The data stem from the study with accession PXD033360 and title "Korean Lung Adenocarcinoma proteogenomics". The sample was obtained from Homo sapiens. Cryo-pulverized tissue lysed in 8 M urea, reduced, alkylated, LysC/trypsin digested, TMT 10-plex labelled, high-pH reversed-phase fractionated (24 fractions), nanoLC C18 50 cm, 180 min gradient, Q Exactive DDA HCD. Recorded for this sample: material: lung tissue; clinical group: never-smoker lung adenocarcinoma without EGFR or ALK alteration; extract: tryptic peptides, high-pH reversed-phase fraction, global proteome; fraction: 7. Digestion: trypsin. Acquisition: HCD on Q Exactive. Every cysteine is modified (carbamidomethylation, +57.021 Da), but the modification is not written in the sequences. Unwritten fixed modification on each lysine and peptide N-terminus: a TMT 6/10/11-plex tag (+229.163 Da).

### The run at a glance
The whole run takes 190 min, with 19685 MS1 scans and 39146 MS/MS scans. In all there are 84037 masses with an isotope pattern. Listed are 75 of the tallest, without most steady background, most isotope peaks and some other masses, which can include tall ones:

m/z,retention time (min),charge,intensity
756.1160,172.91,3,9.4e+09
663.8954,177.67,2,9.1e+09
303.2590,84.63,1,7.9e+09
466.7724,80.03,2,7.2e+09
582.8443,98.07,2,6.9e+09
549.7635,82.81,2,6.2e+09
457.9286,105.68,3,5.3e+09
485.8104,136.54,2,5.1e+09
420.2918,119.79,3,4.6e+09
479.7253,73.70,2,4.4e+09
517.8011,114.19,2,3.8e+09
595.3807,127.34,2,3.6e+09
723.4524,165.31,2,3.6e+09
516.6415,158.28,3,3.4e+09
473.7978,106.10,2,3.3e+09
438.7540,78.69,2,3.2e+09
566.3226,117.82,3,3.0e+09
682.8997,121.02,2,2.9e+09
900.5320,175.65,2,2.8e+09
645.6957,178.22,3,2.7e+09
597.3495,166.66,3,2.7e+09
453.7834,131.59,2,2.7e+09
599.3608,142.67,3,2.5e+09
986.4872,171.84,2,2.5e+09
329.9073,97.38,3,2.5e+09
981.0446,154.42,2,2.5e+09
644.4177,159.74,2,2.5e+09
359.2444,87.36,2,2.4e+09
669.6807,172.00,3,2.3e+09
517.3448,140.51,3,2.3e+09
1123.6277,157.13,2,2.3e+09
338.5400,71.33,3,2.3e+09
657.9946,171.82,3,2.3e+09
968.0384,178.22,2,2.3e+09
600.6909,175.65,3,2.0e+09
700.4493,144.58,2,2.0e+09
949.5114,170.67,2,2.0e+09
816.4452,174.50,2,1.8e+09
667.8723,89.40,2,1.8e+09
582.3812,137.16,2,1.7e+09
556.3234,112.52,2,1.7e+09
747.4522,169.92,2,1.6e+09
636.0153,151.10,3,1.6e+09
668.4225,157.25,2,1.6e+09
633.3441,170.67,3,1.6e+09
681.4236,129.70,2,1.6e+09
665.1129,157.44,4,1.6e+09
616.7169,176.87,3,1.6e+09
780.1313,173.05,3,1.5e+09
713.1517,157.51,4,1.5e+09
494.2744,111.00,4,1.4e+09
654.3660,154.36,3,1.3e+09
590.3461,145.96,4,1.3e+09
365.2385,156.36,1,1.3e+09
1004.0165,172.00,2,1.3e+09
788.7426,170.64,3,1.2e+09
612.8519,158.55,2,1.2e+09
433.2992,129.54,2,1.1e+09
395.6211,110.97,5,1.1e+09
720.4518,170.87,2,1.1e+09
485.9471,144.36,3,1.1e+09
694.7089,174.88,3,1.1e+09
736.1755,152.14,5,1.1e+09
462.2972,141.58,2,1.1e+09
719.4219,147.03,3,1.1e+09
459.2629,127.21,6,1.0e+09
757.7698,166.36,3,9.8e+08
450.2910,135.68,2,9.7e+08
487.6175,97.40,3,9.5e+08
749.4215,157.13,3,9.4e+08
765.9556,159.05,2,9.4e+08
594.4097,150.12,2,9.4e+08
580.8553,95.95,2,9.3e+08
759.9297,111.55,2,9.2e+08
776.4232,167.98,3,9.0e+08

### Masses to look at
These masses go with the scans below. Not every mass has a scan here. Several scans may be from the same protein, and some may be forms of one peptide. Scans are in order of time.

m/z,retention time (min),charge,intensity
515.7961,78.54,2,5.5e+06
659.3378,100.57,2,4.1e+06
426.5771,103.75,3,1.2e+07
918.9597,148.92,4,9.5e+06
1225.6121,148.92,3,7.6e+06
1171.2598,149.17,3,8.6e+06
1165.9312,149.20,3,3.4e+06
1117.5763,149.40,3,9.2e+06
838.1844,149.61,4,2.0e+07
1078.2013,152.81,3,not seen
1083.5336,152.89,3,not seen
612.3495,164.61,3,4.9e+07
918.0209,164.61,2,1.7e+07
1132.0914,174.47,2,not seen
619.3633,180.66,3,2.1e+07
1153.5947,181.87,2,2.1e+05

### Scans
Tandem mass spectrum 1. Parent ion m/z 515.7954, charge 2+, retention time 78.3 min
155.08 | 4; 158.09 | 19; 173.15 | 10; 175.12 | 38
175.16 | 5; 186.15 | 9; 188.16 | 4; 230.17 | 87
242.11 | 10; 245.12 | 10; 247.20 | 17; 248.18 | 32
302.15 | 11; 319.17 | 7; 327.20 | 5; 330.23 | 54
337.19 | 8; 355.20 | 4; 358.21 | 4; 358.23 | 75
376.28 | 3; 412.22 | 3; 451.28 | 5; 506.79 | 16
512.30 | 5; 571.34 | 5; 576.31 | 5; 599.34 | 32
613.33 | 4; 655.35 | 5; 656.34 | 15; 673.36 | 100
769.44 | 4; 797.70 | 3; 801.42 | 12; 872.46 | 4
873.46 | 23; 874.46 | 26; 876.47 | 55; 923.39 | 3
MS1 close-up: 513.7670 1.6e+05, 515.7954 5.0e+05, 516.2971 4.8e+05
Peak assignments: 175.12 -> y_1 +R, 319.17 -> y_3 +GS, 576.31 -> y_6 +GSI, 673.36 -> y_7 +P, 337.19 -> y_7++, 358.23 -> b_1 +Q, 512.30 -> b_3 +PG, 599.34 -> b_4 +S, 769.44 -> b_6 +IG, 158.09 -> y_1-NH3, 245.12 -> y_2-NH3, 302.15 -> y_3-NH3, 655.35 -> y_7-H2O, 656.34 -> y_7-NH3, 330.23 -> a_1, 571.34 -> a_4, 506.79 -> precursor-H2O++, 155.08 -> internal PG, 242.11 -> internal PGS, 355.20 -> internal PGSI, 412.22 -> internal PGSIG, 230.17 -> intact tag
Peptide candidates:
1. QPGSIGSR - near certain, 99%

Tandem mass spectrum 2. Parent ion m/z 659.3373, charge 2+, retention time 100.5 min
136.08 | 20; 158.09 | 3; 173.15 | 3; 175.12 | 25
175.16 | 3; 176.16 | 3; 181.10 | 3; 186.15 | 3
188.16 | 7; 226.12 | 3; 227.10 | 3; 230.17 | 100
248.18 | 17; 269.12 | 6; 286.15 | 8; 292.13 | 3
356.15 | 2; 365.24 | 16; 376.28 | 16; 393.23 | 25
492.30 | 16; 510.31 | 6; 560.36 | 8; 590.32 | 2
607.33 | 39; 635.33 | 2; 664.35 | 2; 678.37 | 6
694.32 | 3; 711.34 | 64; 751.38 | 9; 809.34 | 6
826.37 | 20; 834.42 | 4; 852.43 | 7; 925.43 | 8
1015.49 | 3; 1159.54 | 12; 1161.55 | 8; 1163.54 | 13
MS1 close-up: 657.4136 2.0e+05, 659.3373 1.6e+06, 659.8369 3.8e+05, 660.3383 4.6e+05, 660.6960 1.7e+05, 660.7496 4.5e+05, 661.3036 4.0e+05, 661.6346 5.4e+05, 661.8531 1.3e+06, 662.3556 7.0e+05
Peak assignments: 175.12 -> y_1 +R, 711.34 -> y_6, 826.37 -> y_7 +N(+0.98), 925.43 -> y_8 +V, 393.23 -> b_1 +Y, 492.30 -> b_2 +V, 607.33 -> b_3 +N(+0.98), 664.35 -> b_4 +G, 751.38 -> b_5 +S, 852.43 -> b_6 +T, 1015.49 -> b_7 +Y, 158.09 -> y_1-NH3, 286.15 -> y_2-NH3, 694.32 -> y_6-NH3, 809.34 -> y_7-NH3, 834.42 -> b_6-H2O, 365.24 -> a_1, 292.13 -> internal YQ, 136.08 -> immonium Y, 230.17 -> intact tag
Peptide candidates:
1. YVN(+0.98)GSTYQR - near certain, 99%

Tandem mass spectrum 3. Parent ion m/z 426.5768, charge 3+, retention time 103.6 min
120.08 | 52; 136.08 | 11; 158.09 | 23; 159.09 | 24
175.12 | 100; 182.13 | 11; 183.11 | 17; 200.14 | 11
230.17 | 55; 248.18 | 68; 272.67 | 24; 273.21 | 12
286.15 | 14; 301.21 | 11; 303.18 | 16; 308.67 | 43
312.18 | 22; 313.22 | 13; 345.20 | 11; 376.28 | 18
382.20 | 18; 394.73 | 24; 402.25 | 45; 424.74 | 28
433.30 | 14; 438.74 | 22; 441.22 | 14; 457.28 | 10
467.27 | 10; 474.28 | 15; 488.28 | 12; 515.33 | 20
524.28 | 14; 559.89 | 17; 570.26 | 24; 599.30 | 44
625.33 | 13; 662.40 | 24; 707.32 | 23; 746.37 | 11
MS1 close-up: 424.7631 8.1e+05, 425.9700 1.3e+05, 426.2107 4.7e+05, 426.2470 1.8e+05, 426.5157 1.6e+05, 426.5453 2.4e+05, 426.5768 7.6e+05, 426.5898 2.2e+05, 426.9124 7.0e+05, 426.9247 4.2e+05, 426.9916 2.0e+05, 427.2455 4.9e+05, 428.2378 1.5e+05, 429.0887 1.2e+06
Peak assignments: 175.12 -> y_1 +R, 303.18 -> y_2 +Q, 402.25 -> y_3 +V, 515.33 -> y_4 +L, 662.40 -> y_5 +F, 467.27 -> y_7++ +RD, 345.20 -> b_1 +D, 308.67 -> b_3++ +RD, 382.20 -> b_4++ +F, 438.74 -> b_5++ +L, 488.28 -> b_6++ +V, 158.09 -> y_1-NH3, 286.15 -> y_2-NH3, 599.30 -> b_3-NH3, 746.37 -> b_4-NH3, 120.08 -> immonium F, 230.17 -> intact tag
Peptide candidates:
1. DRDFLVQR - near certain, 99%

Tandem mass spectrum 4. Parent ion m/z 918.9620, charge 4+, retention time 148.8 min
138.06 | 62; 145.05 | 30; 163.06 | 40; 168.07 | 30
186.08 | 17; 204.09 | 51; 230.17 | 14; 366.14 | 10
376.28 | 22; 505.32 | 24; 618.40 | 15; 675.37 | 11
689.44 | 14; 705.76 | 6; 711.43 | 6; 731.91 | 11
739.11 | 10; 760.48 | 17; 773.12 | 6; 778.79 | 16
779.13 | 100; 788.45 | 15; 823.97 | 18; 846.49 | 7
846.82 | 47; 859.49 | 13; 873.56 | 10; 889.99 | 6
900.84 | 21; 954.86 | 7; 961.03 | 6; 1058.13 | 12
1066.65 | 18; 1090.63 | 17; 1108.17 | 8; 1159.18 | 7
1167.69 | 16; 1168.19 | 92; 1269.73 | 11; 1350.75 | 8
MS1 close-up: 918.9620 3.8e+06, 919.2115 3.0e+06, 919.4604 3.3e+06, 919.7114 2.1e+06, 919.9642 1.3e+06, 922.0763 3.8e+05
Peak assignments: 376.28 -> y_1 +K, 505.32 -> y_2 +E, 618.40 -> y_3 +L, 689.44 -> y_4 +A, 760.48 -> y_5 +A, 873.56 -> y_6 +L, 138.06 -> HexNAc fragment oxonium, 168.07 -> HexNAc-2H2O oxonium, 186.08 -> HexNAc-H2O oxonium, 204.09 -> HexNAc oxonium, 366.14 -> HexHexNAc oxonium, 711.43 -> Y0+++, 779.13 -> Y1+++, 846.82 -> Y2+++, 900.84 -> Y3+++, 954.86 -> Y4+++, 1066.65 -> Y0++, 1168.19 -> Y1++, 1269.73 -> Y2++, 1350.75 -> Y3++, 230.17 -> intact tag
Peptide candidates:
1. N(+1540.53)STKQEILAALEK - very likely, 90%

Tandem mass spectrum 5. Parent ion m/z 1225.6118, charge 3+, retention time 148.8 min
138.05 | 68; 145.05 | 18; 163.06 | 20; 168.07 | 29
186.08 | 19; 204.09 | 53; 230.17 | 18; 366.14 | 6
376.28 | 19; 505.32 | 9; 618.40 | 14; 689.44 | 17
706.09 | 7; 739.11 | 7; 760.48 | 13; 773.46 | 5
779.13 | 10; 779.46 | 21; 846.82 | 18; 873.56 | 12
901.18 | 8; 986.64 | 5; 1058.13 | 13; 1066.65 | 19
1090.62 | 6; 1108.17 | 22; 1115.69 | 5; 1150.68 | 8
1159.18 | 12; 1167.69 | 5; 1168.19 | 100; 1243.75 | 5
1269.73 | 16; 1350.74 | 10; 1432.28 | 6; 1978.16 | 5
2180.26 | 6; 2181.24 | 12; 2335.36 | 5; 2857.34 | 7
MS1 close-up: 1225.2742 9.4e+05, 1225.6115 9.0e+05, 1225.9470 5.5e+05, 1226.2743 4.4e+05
Peak assignments: 376.28 -> y_1 +K, 505.32 -> y_2 +E, 618.40 -> y_3 +L, 689.44 -> y_4 +A, 760.48 -> y_5 +A, 873.56 -> y_6 +L, 986.64 -> y_7 +I, 1115.69 -> y_8 +E, 1243.75 -> y_9 +Q, 138.05 -> HexNAc fragment oxonium, 168.07 -> HexNAc-2H2O oxonium, 186.08 -> HexNAc-H2O oxonium, 204.09 -> HexNAc oxonium, 366.14 -> HexHexNAc oxonium, 779.13 -> Y1+++, 846.82 -> Y2+++, 1066.65 -> Y0++, 1168.19 -> Y1++, 1269.73 -> Y2++, 1350.74 -> Y3++, 2335.36 -> Y1, 230.17 -> intact tag, 779.46 -> Y1+++ M+1
Peptide candidates:
1. N(+1540.53)STKQEILAALEK selected as M+2 - very likely, 90%

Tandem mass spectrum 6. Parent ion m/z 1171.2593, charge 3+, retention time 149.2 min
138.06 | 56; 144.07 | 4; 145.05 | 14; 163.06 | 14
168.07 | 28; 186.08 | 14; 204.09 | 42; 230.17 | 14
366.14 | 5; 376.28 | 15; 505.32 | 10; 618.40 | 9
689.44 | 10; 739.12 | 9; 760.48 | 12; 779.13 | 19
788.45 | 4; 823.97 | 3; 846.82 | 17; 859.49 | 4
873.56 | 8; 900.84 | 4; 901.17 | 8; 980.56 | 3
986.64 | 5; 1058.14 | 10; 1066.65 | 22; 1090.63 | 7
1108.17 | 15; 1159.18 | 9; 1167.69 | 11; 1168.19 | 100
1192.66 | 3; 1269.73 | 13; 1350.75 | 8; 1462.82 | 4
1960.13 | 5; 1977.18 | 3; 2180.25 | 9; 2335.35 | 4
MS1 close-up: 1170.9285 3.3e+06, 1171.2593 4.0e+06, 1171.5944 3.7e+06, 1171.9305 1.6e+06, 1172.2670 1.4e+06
Peak assignments: 376.28 -> y_1 +K, 505.32 -> y_2 +E, 618.40 -> y_3 +L, 689.44 -> y_4 +A, 760.48 -> y_5 +A, 873.56 -> y_6 +L, 986.64 -> y_7 +I, 138.06 -> HexNAc fragment oxonium, 144.07 -> HexNAc fragment oxonium, 168.07 -> HexNAc-2H2O oxonium, 186.08 -> HexNAc-H2O oxonium, 204.09 -> HexNAc oxonium, 366.14 -> HexHexNAc oxonium, 779.13 -> Y1+++, 846.82 -> Y2+++, 900.84 -> Y3+++, 1066.65 -> Y0++, 1168.19 -> Y1++, 1269.73 -> Y2++, 1350.75 -> Y3++, 2335.35 -> Y1, 230.17 -> intact tag, 901.17 -> Y3+++ M+1
Peptide candidates:
1. N(+1378.48)STKQEILAALEK selected as M+1 - very likely, 90%

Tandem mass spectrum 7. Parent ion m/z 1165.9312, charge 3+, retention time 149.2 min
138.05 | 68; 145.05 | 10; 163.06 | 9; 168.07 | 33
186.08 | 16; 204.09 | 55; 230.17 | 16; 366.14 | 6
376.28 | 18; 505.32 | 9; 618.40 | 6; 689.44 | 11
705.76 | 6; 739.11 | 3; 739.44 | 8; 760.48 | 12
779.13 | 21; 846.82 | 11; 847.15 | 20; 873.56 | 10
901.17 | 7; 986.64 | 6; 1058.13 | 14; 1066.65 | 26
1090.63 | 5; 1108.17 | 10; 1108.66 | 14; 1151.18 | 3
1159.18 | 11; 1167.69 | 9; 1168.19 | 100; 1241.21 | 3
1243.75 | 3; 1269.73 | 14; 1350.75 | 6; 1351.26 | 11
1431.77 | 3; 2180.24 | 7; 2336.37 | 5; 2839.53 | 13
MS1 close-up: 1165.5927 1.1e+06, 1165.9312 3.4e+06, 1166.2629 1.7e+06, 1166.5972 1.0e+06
Peak assignments: 376.28 -> y_1 +K, 505.32 -> y_2 +E, 618.40 -> y_3 +L, 689.44 -> y_4 +A, 760.48 -> y_5 +A, 873.56 -> y_6 +L, 986.64 -> y_7 +I, 1243.75 -> y_9 +QE, 138.05 -> HexNAc fragment oxonium, 168.07 -> HexNAc-2H2O oxonium, 186.08 -> HexNAc-H2O oxonium, 204.09 -> HexNAc oxonium, 366.14 -> HexHexNAc oxonium, 779.13 -> Y1+++, 846.82 -> Y2+++, 1066.65 -> Y0++, 1168.19 -> Y1++, 1241.21 -> Y1+Fuc++, 1269.73 -> Y2++, 1350.75 -> Y3++, 1431.77 -> Y4++, 230.17 -> intact tag, 847.15 -> Y2+++ M+1, 1351.26 -> Y3++ M+1
Peptide candidates:
1. N(+1362.48)STKQEILAALEK selected as M+1 - very likely, 90%

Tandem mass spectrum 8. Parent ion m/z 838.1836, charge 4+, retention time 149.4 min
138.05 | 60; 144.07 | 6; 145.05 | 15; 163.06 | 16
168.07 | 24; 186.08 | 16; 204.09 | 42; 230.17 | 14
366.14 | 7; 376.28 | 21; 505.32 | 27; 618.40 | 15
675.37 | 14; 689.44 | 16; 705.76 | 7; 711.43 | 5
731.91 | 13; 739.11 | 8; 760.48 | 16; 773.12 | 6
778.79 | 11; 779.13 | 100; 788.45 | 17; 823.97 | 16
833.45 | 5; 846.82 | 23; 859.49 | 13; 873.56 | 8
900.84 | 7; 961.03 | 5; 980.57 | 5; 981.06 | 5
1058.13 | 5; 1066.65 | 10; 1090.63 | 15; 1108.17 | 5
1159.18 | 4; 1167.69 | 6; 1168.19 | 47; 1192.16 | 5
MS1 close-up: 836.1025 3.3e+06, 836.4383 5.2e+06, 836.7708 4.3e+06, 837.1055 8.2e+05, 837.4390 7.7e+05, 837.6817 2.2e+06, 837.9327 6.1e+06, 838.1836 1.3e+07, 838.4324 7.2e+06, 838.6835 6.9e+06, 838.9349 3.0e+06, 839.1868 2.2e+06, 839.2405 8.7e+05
Peak assignments: 376.28 -> y_1 +K, 505.32 -> y_2 +E, 618.40 -> y_3 +L, 689.44 -> y_4 +A, 760.48 -> y_5 +A, 873.56 -> y_6 +L, 138.05 -> HexNAc fragment oxonium, 144.07 -> HexNAc fragment oxonium, 168.07 -> HexNAc-2H2O oxonium, 186.08 -> HexNAc-H2O oxonium, 204.09 -> HexNAc oxonium, 366.14 -> HexHexNAc oxonium, 711.43 -> Y0+++, 779.13 -> Y1+++, 846.82 -> Y2+++, 900.84 -> Y3+++, 1066.65 -> Y0++, 1168.19 -> Y1++, 230.17 -> intact tag
Peptide candidates:
1. N(+1216.42)STKQEILAALEK selected as M+1 - very likely, 90%

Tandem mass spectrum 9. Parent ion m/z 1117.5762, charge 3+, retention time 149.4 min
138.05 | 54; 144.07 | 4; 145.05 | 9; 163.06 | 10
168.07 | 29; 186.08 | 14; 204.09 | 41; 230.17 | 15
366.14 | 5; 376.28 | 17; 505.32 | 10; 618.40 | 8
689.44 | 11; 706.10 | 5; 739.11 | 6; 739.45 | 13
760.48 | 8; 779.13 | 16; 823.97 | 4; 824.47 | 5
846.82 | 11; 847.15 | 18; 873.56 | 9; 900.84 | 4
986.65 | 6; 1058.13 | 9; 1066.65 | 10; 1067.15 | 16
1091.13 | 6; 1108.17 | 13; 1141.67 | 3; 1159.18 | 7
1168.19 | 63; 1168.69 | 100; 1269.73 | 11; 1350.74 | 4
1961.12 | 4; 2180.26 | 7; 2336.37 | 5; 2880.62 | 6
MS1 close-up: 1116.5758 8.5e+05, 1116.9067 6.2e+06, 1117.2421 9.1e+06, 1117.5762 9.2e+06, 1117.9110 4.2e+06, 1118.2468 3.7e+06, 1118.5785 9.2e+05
Peak assignments: 376.28 -> y_1 +K, 505.32 -> y_2 +E, 618.40 -> y_3 +L, 689.44 -> y_4 +A, 760.48 -> y_5 +A, 873.56 -> y_6 +L, 986.65 -> y_7 +I, 138.05 -> HexNAc fragment oxonium, 144.07 -> HexNAc fragment oxonium, 168.07 -> HexNAc-2H2O oxonium, 186.08 -> HexNAc-H2O oxonium, 204.09 -> HexNAc oxonium, 366.14 -> HexHexNAc oxonium, 779.13 -> Y1+++, 846.82 -> Y2+++, 900.84 -> Y3+++, 1066.65 -> Y0++, 1168.19 -> Y1++, 1269.73 -> Y2++, 1350.74 -> Y3++, 230.17 -> intact tag, 847.15 -> Y2+++ M+1, 1067.15 -> Y0++ M+1, 1168.69 -> Y1++ M+1
Peptide candidates:
1. N(+1216.42)STKQEILAALEK selected as M+2 - very likely, 90%

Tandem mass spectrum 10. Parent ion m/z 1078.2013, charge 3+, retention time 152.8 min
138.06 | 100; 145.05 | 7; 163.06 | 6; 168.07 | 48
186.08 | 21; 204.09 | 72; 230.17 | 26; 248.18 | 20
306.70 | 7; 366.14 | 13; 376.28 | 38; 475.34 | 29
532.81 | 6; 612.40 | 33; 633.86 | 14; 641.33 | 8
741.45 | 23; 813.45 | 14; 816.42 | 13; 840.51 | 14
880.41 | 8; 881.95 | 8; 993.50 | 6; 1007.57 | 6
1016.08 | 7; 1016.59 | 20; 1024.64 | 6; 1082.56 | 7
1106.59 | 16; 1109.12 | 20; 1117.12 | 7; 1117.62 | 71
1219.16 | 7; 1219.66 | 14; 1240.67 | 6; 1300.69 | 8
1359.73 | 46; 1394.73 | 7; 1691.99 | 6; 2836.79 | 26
Peak assignments: 376.28 -> y_1 +K, 475.34 -> y_2 +V, 612.40 -> y_3 +H, 306.70 -> y_3++, 741.45 -> y_4 +E, 840.51 -> y_5 +V, 1024.64 -> y_7 +AL, 138.06 -> HexNAc fragment oxonium, 168.07 -> HexNAc-2H2O oxonium, 186.08 -> HexNAc-H2O oxonium, 204.09 -> HexNAc oxonium, 366.14 -> HexHexNAc oxonium, 1016.08 -> Y0++, 1117.62 -> Y1++, 1219.16 -> Y2++, 230.17 -> intact tag, 1219.66 -> Y2++ M+1
Peptide candidates:
1. TNSTFVQALVEHVK plus an N-glycan near 1200 Da; its composition is open, taking the precursor as the M+1 isotope peak - very likely, 90%

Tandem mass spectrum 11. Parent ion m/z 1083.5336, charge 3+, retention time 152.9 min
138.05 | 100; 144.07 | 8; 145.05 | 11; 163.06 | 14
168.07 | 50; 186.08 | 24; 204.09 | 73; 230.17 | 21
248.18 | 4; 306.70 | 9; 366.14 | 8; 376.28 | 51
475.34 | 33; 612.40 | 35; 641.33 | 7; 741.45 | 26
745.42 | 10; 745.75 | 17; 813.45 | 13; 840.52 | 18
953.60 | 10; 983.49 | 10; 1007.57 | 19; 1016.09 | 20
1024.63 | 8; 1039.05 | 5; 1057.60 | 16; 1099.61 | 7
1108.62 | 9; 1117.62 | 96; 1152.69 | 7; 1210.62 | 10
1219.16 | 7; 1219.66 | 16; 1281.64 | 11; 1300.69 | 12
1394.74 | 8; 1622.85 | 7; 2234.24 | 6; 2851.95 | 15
Peak assignments: 376.28 -> y_1 +K, 475.34 -> y_2 +V, 612.40 -> y_3 +H, 306.70 -> y_3++, 741.45 -> y_4 +E, 840.52 -> y_5 +V, 953.60 -> y_6 +L, 1024.63 -> y_7 +A, 1152.69 -> y_8 +Q, 138.05 -> HexNAc fragment oxonium, 144.07 -> HexNAc fragment oxonium, 168.07 -> HexNAc-2H2O oxonium, 186.08 -> HexNAc-H2O oxonium, 204.09 -> HexNAc oxonium, 366.14 -> HexHexNAc oxonium, 745.42 -> Y1+++, 1016.09 -> Y0++, 1117.62 -> Y1++, 1219.16 -> Y2++, 2234.24 -> Y1, 230.17 -> intact tag, 745.75 -> Y1+++ M+1, 1219.66 -> Y2++ M+1
Peptide candidates:
1. TN(+1216.42)STFVQALVEHVK selected as M+1 - very likely, 90%

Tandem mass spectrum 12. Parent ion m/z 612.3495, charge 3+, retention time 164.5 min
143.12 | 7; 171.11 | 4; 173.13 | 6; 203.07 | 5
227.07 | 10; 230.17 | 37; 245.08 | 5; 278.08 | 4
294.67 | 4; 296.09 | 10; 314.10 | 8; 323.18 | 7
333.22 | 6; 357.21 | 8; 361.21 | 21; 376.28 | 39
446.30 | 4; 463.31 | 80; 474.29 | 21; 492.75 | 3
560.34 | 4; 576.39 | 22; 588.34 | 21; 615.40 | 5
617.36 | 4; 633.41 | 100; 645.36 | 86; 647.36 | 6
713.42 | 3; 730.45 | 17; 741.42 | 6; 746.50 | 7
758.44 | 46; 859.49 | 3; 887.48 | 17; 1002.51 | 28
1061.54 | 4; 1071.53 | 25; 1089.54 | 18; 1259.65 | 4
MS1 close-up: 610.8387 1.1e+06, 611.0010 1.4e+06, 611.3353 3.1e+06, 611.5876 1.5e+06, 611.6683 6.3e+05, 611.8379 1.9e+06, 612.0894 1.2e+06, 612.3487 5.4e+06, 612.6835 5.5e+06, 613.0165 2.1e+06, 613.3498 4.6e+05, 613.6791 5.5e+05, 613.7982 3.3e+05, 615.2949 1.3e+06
Peak assignments: 376.28 -> y_1 +K, 463.31 -> y_2 +S, 576.39 -> y_3 +L, 633.41 -> y_4 +G, 746.50 -> y_5 +I, 361.21 -> b_1 +M, 474.29 -> b_2 +L, 588.34 -> b_3 +N, 645.36 -> b_4 +G, 758.44 -> b_5 +L, 887.48 -> b_6 +E, 1002.51 -> b_7 +D, 1089.54 -> b_8 +S, 1259.65 -> b_10 +IG, 615.40 -> y_4-H2O, 741.42 -> b_5-NH3, 1071.53 -> b_8-H2O, 333.22 -> a_1, 446.30 -> a_2, 560.34 -> a_3, 617.36 -> a_4, 730.45 -> a_5, 859.49 -> a_6, 1061.54 -> a_8, 143.12 -> internal GL-CO, 171.11 -> internal GL, 203.07 -> internal DS, 227.07 -> internal ED-H2O, 245.08 -> internal ED, 230.17 -> intact tag
Peptide candidates:
1. MLNGLEDSIGLSK - near certain, 99%

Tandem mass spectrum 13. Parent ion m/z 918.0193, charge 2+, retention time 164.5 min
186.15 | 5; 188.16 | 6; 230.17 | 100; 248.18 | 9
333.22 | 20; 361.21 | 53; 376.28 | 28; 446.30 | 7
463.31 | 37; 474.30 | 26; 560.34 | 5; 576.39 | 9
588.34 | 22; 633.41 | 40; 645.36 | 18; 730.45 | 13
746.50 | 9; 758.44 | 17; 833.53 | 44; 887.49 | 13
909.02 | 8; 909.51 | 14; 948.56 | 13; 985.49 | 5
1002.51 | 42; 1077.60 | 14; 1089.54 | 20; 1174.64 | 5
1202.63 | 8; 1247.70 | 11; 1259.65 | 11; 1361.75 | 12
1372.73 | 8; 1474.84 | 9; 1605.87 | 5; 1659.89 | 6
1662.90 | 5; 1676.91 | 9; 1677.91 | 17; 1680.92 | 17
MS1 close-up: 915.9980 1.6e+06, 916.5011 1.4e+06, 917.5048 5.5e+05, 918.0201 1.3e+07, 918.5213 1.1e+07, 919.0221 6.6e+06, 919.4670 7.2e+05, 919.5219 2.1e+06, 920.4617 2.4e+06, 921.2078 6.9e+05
The same neutral mass as scan 12, at another charge and at about the same time. The peaks in common include scan 12's b_7, b_8, b_10, y_1, y_2, y_3, y_4 and y_5.
Peak assignments: 376.28 -> y_1 +K, 463.31 -> y_2 +S, 576.39 -> y_3 +L, 633.41 -> y_4 +G, 746.50 -> y_5 +I, 833.53 -> y_6 +S, 948.56 -> y_7 +D, 1077.60 -> y_8 +E, 1247.70 -> y_10 +GL, 1361.75 -> y_11 +N, 1474.84 -> y_12 +L, 361.21 -> b_1 +M, 474.30 -> b_2 +L, 588.34 -> b_3 +N, 645.36 -> b_4 +G, 758.44 -> b_5 +L, 887.49 -> b_6 +E, 1002.51 -> b_7 +D, 1089.54 -> b_8 +S, 1202.63 -> b_9 +I, 1259.65 -> b_10 +G, 1372.73 -> b_11 +L, 985.49 -> b_7-NH3, 333.22 -> a_1, 446.30 -> a_2, 560.34 -> a_3, 730.45 -> a_5, 1174.64 -> a_9, 909.02 -> precursor-H2O++, 909.51 -> precursor-NH3++, 230.17 -> intact tag
Peptide candidates:
1. MLNGLEDSIGLSK - near certain, 99%

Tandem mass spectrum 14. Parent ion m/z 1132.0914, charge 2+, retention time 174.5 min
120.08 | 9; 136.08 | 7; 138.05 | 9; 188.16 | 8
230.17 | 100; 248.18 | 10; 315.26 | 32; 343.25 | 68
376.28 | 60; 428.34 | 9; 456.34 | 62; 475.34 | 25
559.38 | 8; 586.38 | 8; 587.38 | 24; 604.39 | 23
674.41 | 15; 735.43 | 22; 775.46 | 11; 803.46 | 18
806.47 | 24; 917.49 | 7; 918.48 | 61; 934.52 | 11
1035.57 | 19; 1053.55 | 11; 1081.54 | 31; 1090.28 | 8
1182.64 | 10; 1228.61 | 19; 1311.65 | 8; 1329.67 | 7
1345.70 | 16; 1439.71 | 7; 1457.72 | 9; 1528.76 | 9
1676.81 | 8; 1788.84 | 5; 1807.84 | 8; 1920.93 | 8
Peak assignments: 376.28 -> y_1 +K, 475.34 -> y_2 +V, 604.39 -> y_3 +E, 735.43 -> y_4 +M, 806.47 -> y_5 +A, 934.52 -> y_6 +Q, 1035.57 -> y_7 +T, 1182.64 -> y_8 +F, 1345.70 -> y_9 +Y, 1676.81 -> y_12 +SED, 1807.84 -> y_13 +M, 1920.93 -> y_14 +L, 343.25 -> b_1 +L, 456.34 -> b_2 +L, 587.38 -> b_3 +M, 674.41 -> b_4 +S, 803.46 -> b_5 +E, 918.48 -> b_6 +D, 1081.54 -> b_7 +Y, 1228.61 -> b_8 +F, 1329.67 -> b_9 +T, 1457.72 -> b_10 +Q, 1528.76 -> b_11 +A, 1788.84 -> b_13 +ME, 586.38 -> y_3-H2O, 917.49 -> y_6-NH3, 1311.65 -> b_9-H2O, 1439.71 -> b_10-H2O, 315.26 -> a_1, 428.34 -> a_2, 559.38 -> a_3, 775.46 -> a_5, 1053.55 -> a_7, 120.08 -> immonium F, 136.08 -> immonium Y, 230.17 -> intact tag
Peptide candidates:
1. LLMSEDYFTQAMEVK - near certain, 99%

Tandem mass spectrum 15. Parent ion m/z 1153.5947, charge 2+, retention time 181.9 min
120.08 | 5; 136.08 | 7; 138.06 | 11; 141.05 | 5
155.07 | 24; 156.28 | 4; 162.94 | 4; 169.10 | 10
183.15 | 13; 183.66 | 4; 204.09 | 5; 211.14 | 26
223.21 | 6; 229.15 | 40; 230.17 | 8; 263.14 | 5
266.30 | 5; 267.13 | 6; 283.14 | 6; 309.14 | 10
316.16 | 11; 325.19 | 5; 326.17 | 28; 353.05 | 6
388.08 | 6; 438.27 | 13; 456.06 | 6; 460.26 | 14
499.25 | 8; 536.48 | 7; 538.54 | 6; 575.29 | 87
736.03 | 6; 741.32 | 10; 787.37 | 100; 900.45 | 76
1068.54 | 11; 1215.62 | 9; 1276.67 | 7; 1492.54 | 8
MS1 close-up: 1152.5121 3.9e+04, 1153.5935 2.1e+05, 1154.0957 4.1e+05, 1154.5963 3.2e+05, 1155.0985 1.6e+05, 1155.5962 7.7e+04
Peak assignments: 229.15 -> y_2 +PI, 460.26 -> b_2 +TE, 575.29 -> b_3 +D, 787.37 -> b_5 +PD, 900.45 -> b_6 +L, 1068.54 -> b_8 +PA, 1215.62 -> b_9 +F, 211.14 -> y_2-H2O, 325.19 -> y_3-H2O, 326.17 -> y_3-NH3, 438.27 -> y_4-H2O, 169.10 -> internal PA, 316.16 -> internal PAF, 741.32 -> internal PAFYFD, 120.08 -> immonium F, 136.08 -> immonium Y, 230.17 -> intact tag
Peptide candidates:
1. TEDPDLPAFYFDPLINPI - very likely, 90%

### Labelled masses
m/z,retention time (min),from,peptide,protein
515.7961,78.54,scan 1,QPGSIGSR,TBC1D9B
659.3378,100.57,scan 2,YVN(+0.98)GSTYQR,PRPF8
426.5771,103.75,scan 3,DRDFLVQR,TBC1D9B (or a close relative)
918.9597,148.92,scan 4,N(+1540.53)STKQEILAALEK,PSAP
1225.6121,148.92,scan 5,N(+1540.53)STKQEILAALEK selected as M+2,PSAP
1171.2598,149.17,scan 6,N(+1378.48)STKQEILAALEK selected as M+1,PSAP
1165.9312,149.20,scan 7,N(+1362.48)STKQEILAALEK selected as M+1,PSAP
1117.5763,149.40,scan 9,N(+1216.42)STKQEILAALEK selected as M+2,PSAP
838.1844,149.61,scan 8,N(+1216.42)STKQEILAALEK selected as M+1,PSAP
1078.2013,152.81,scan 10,"TNSTFVQALVEHVK, glycosylated (about 1200 Da of glycan, composition uncertain), taking the precursor as the M+1 isotope peak",PSAP
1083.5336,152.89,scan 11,TN(+1216.42)STFVQALVEHVK selected as M+1,PSAP
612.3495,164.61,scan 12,MLNGLEDSIGLSK,LRPPRC
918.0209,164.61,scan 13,MLNGLEDSIGLSK,LRPPRC
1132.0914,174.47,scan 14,LLMSEDYFTQAMEVK,LRPPRC
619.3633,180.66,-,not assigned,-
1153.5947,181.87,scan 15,TEDPDLPAFYFDPLINPI,PRPF8

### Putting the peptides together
- Scans 1 and 3: 2 peptides of TBC1 domain family member 9B (TBC1D9B, Q66K14). These scans cover residues 382-389 and 401-408 of its 1250 residues. 1 of the peptides could also come from a close relative.
- Scans 2 and 15: 2 peptides of Pre-mRNA-processing-splicing factor 8 (PRPF8, Q6P2Q9). These scans cover residues 219-227 and 342-359 of its 2335 residues.
- Scans 4, 5, 6, 7, 8, 9, 10 and 11: 2 peptides of Prosaposin (PSAP, P07602). These scans cover residues 214-227 and 426-438 of its 524 residues.
- Scans 12, 13 and 14: 2 peptides of Leucine-rich PPR motif-containing protein, mitochondrial (LRPPRC, P42704). These scans cover residues 1076-1090 and 1164-1176 of its 1394 residues.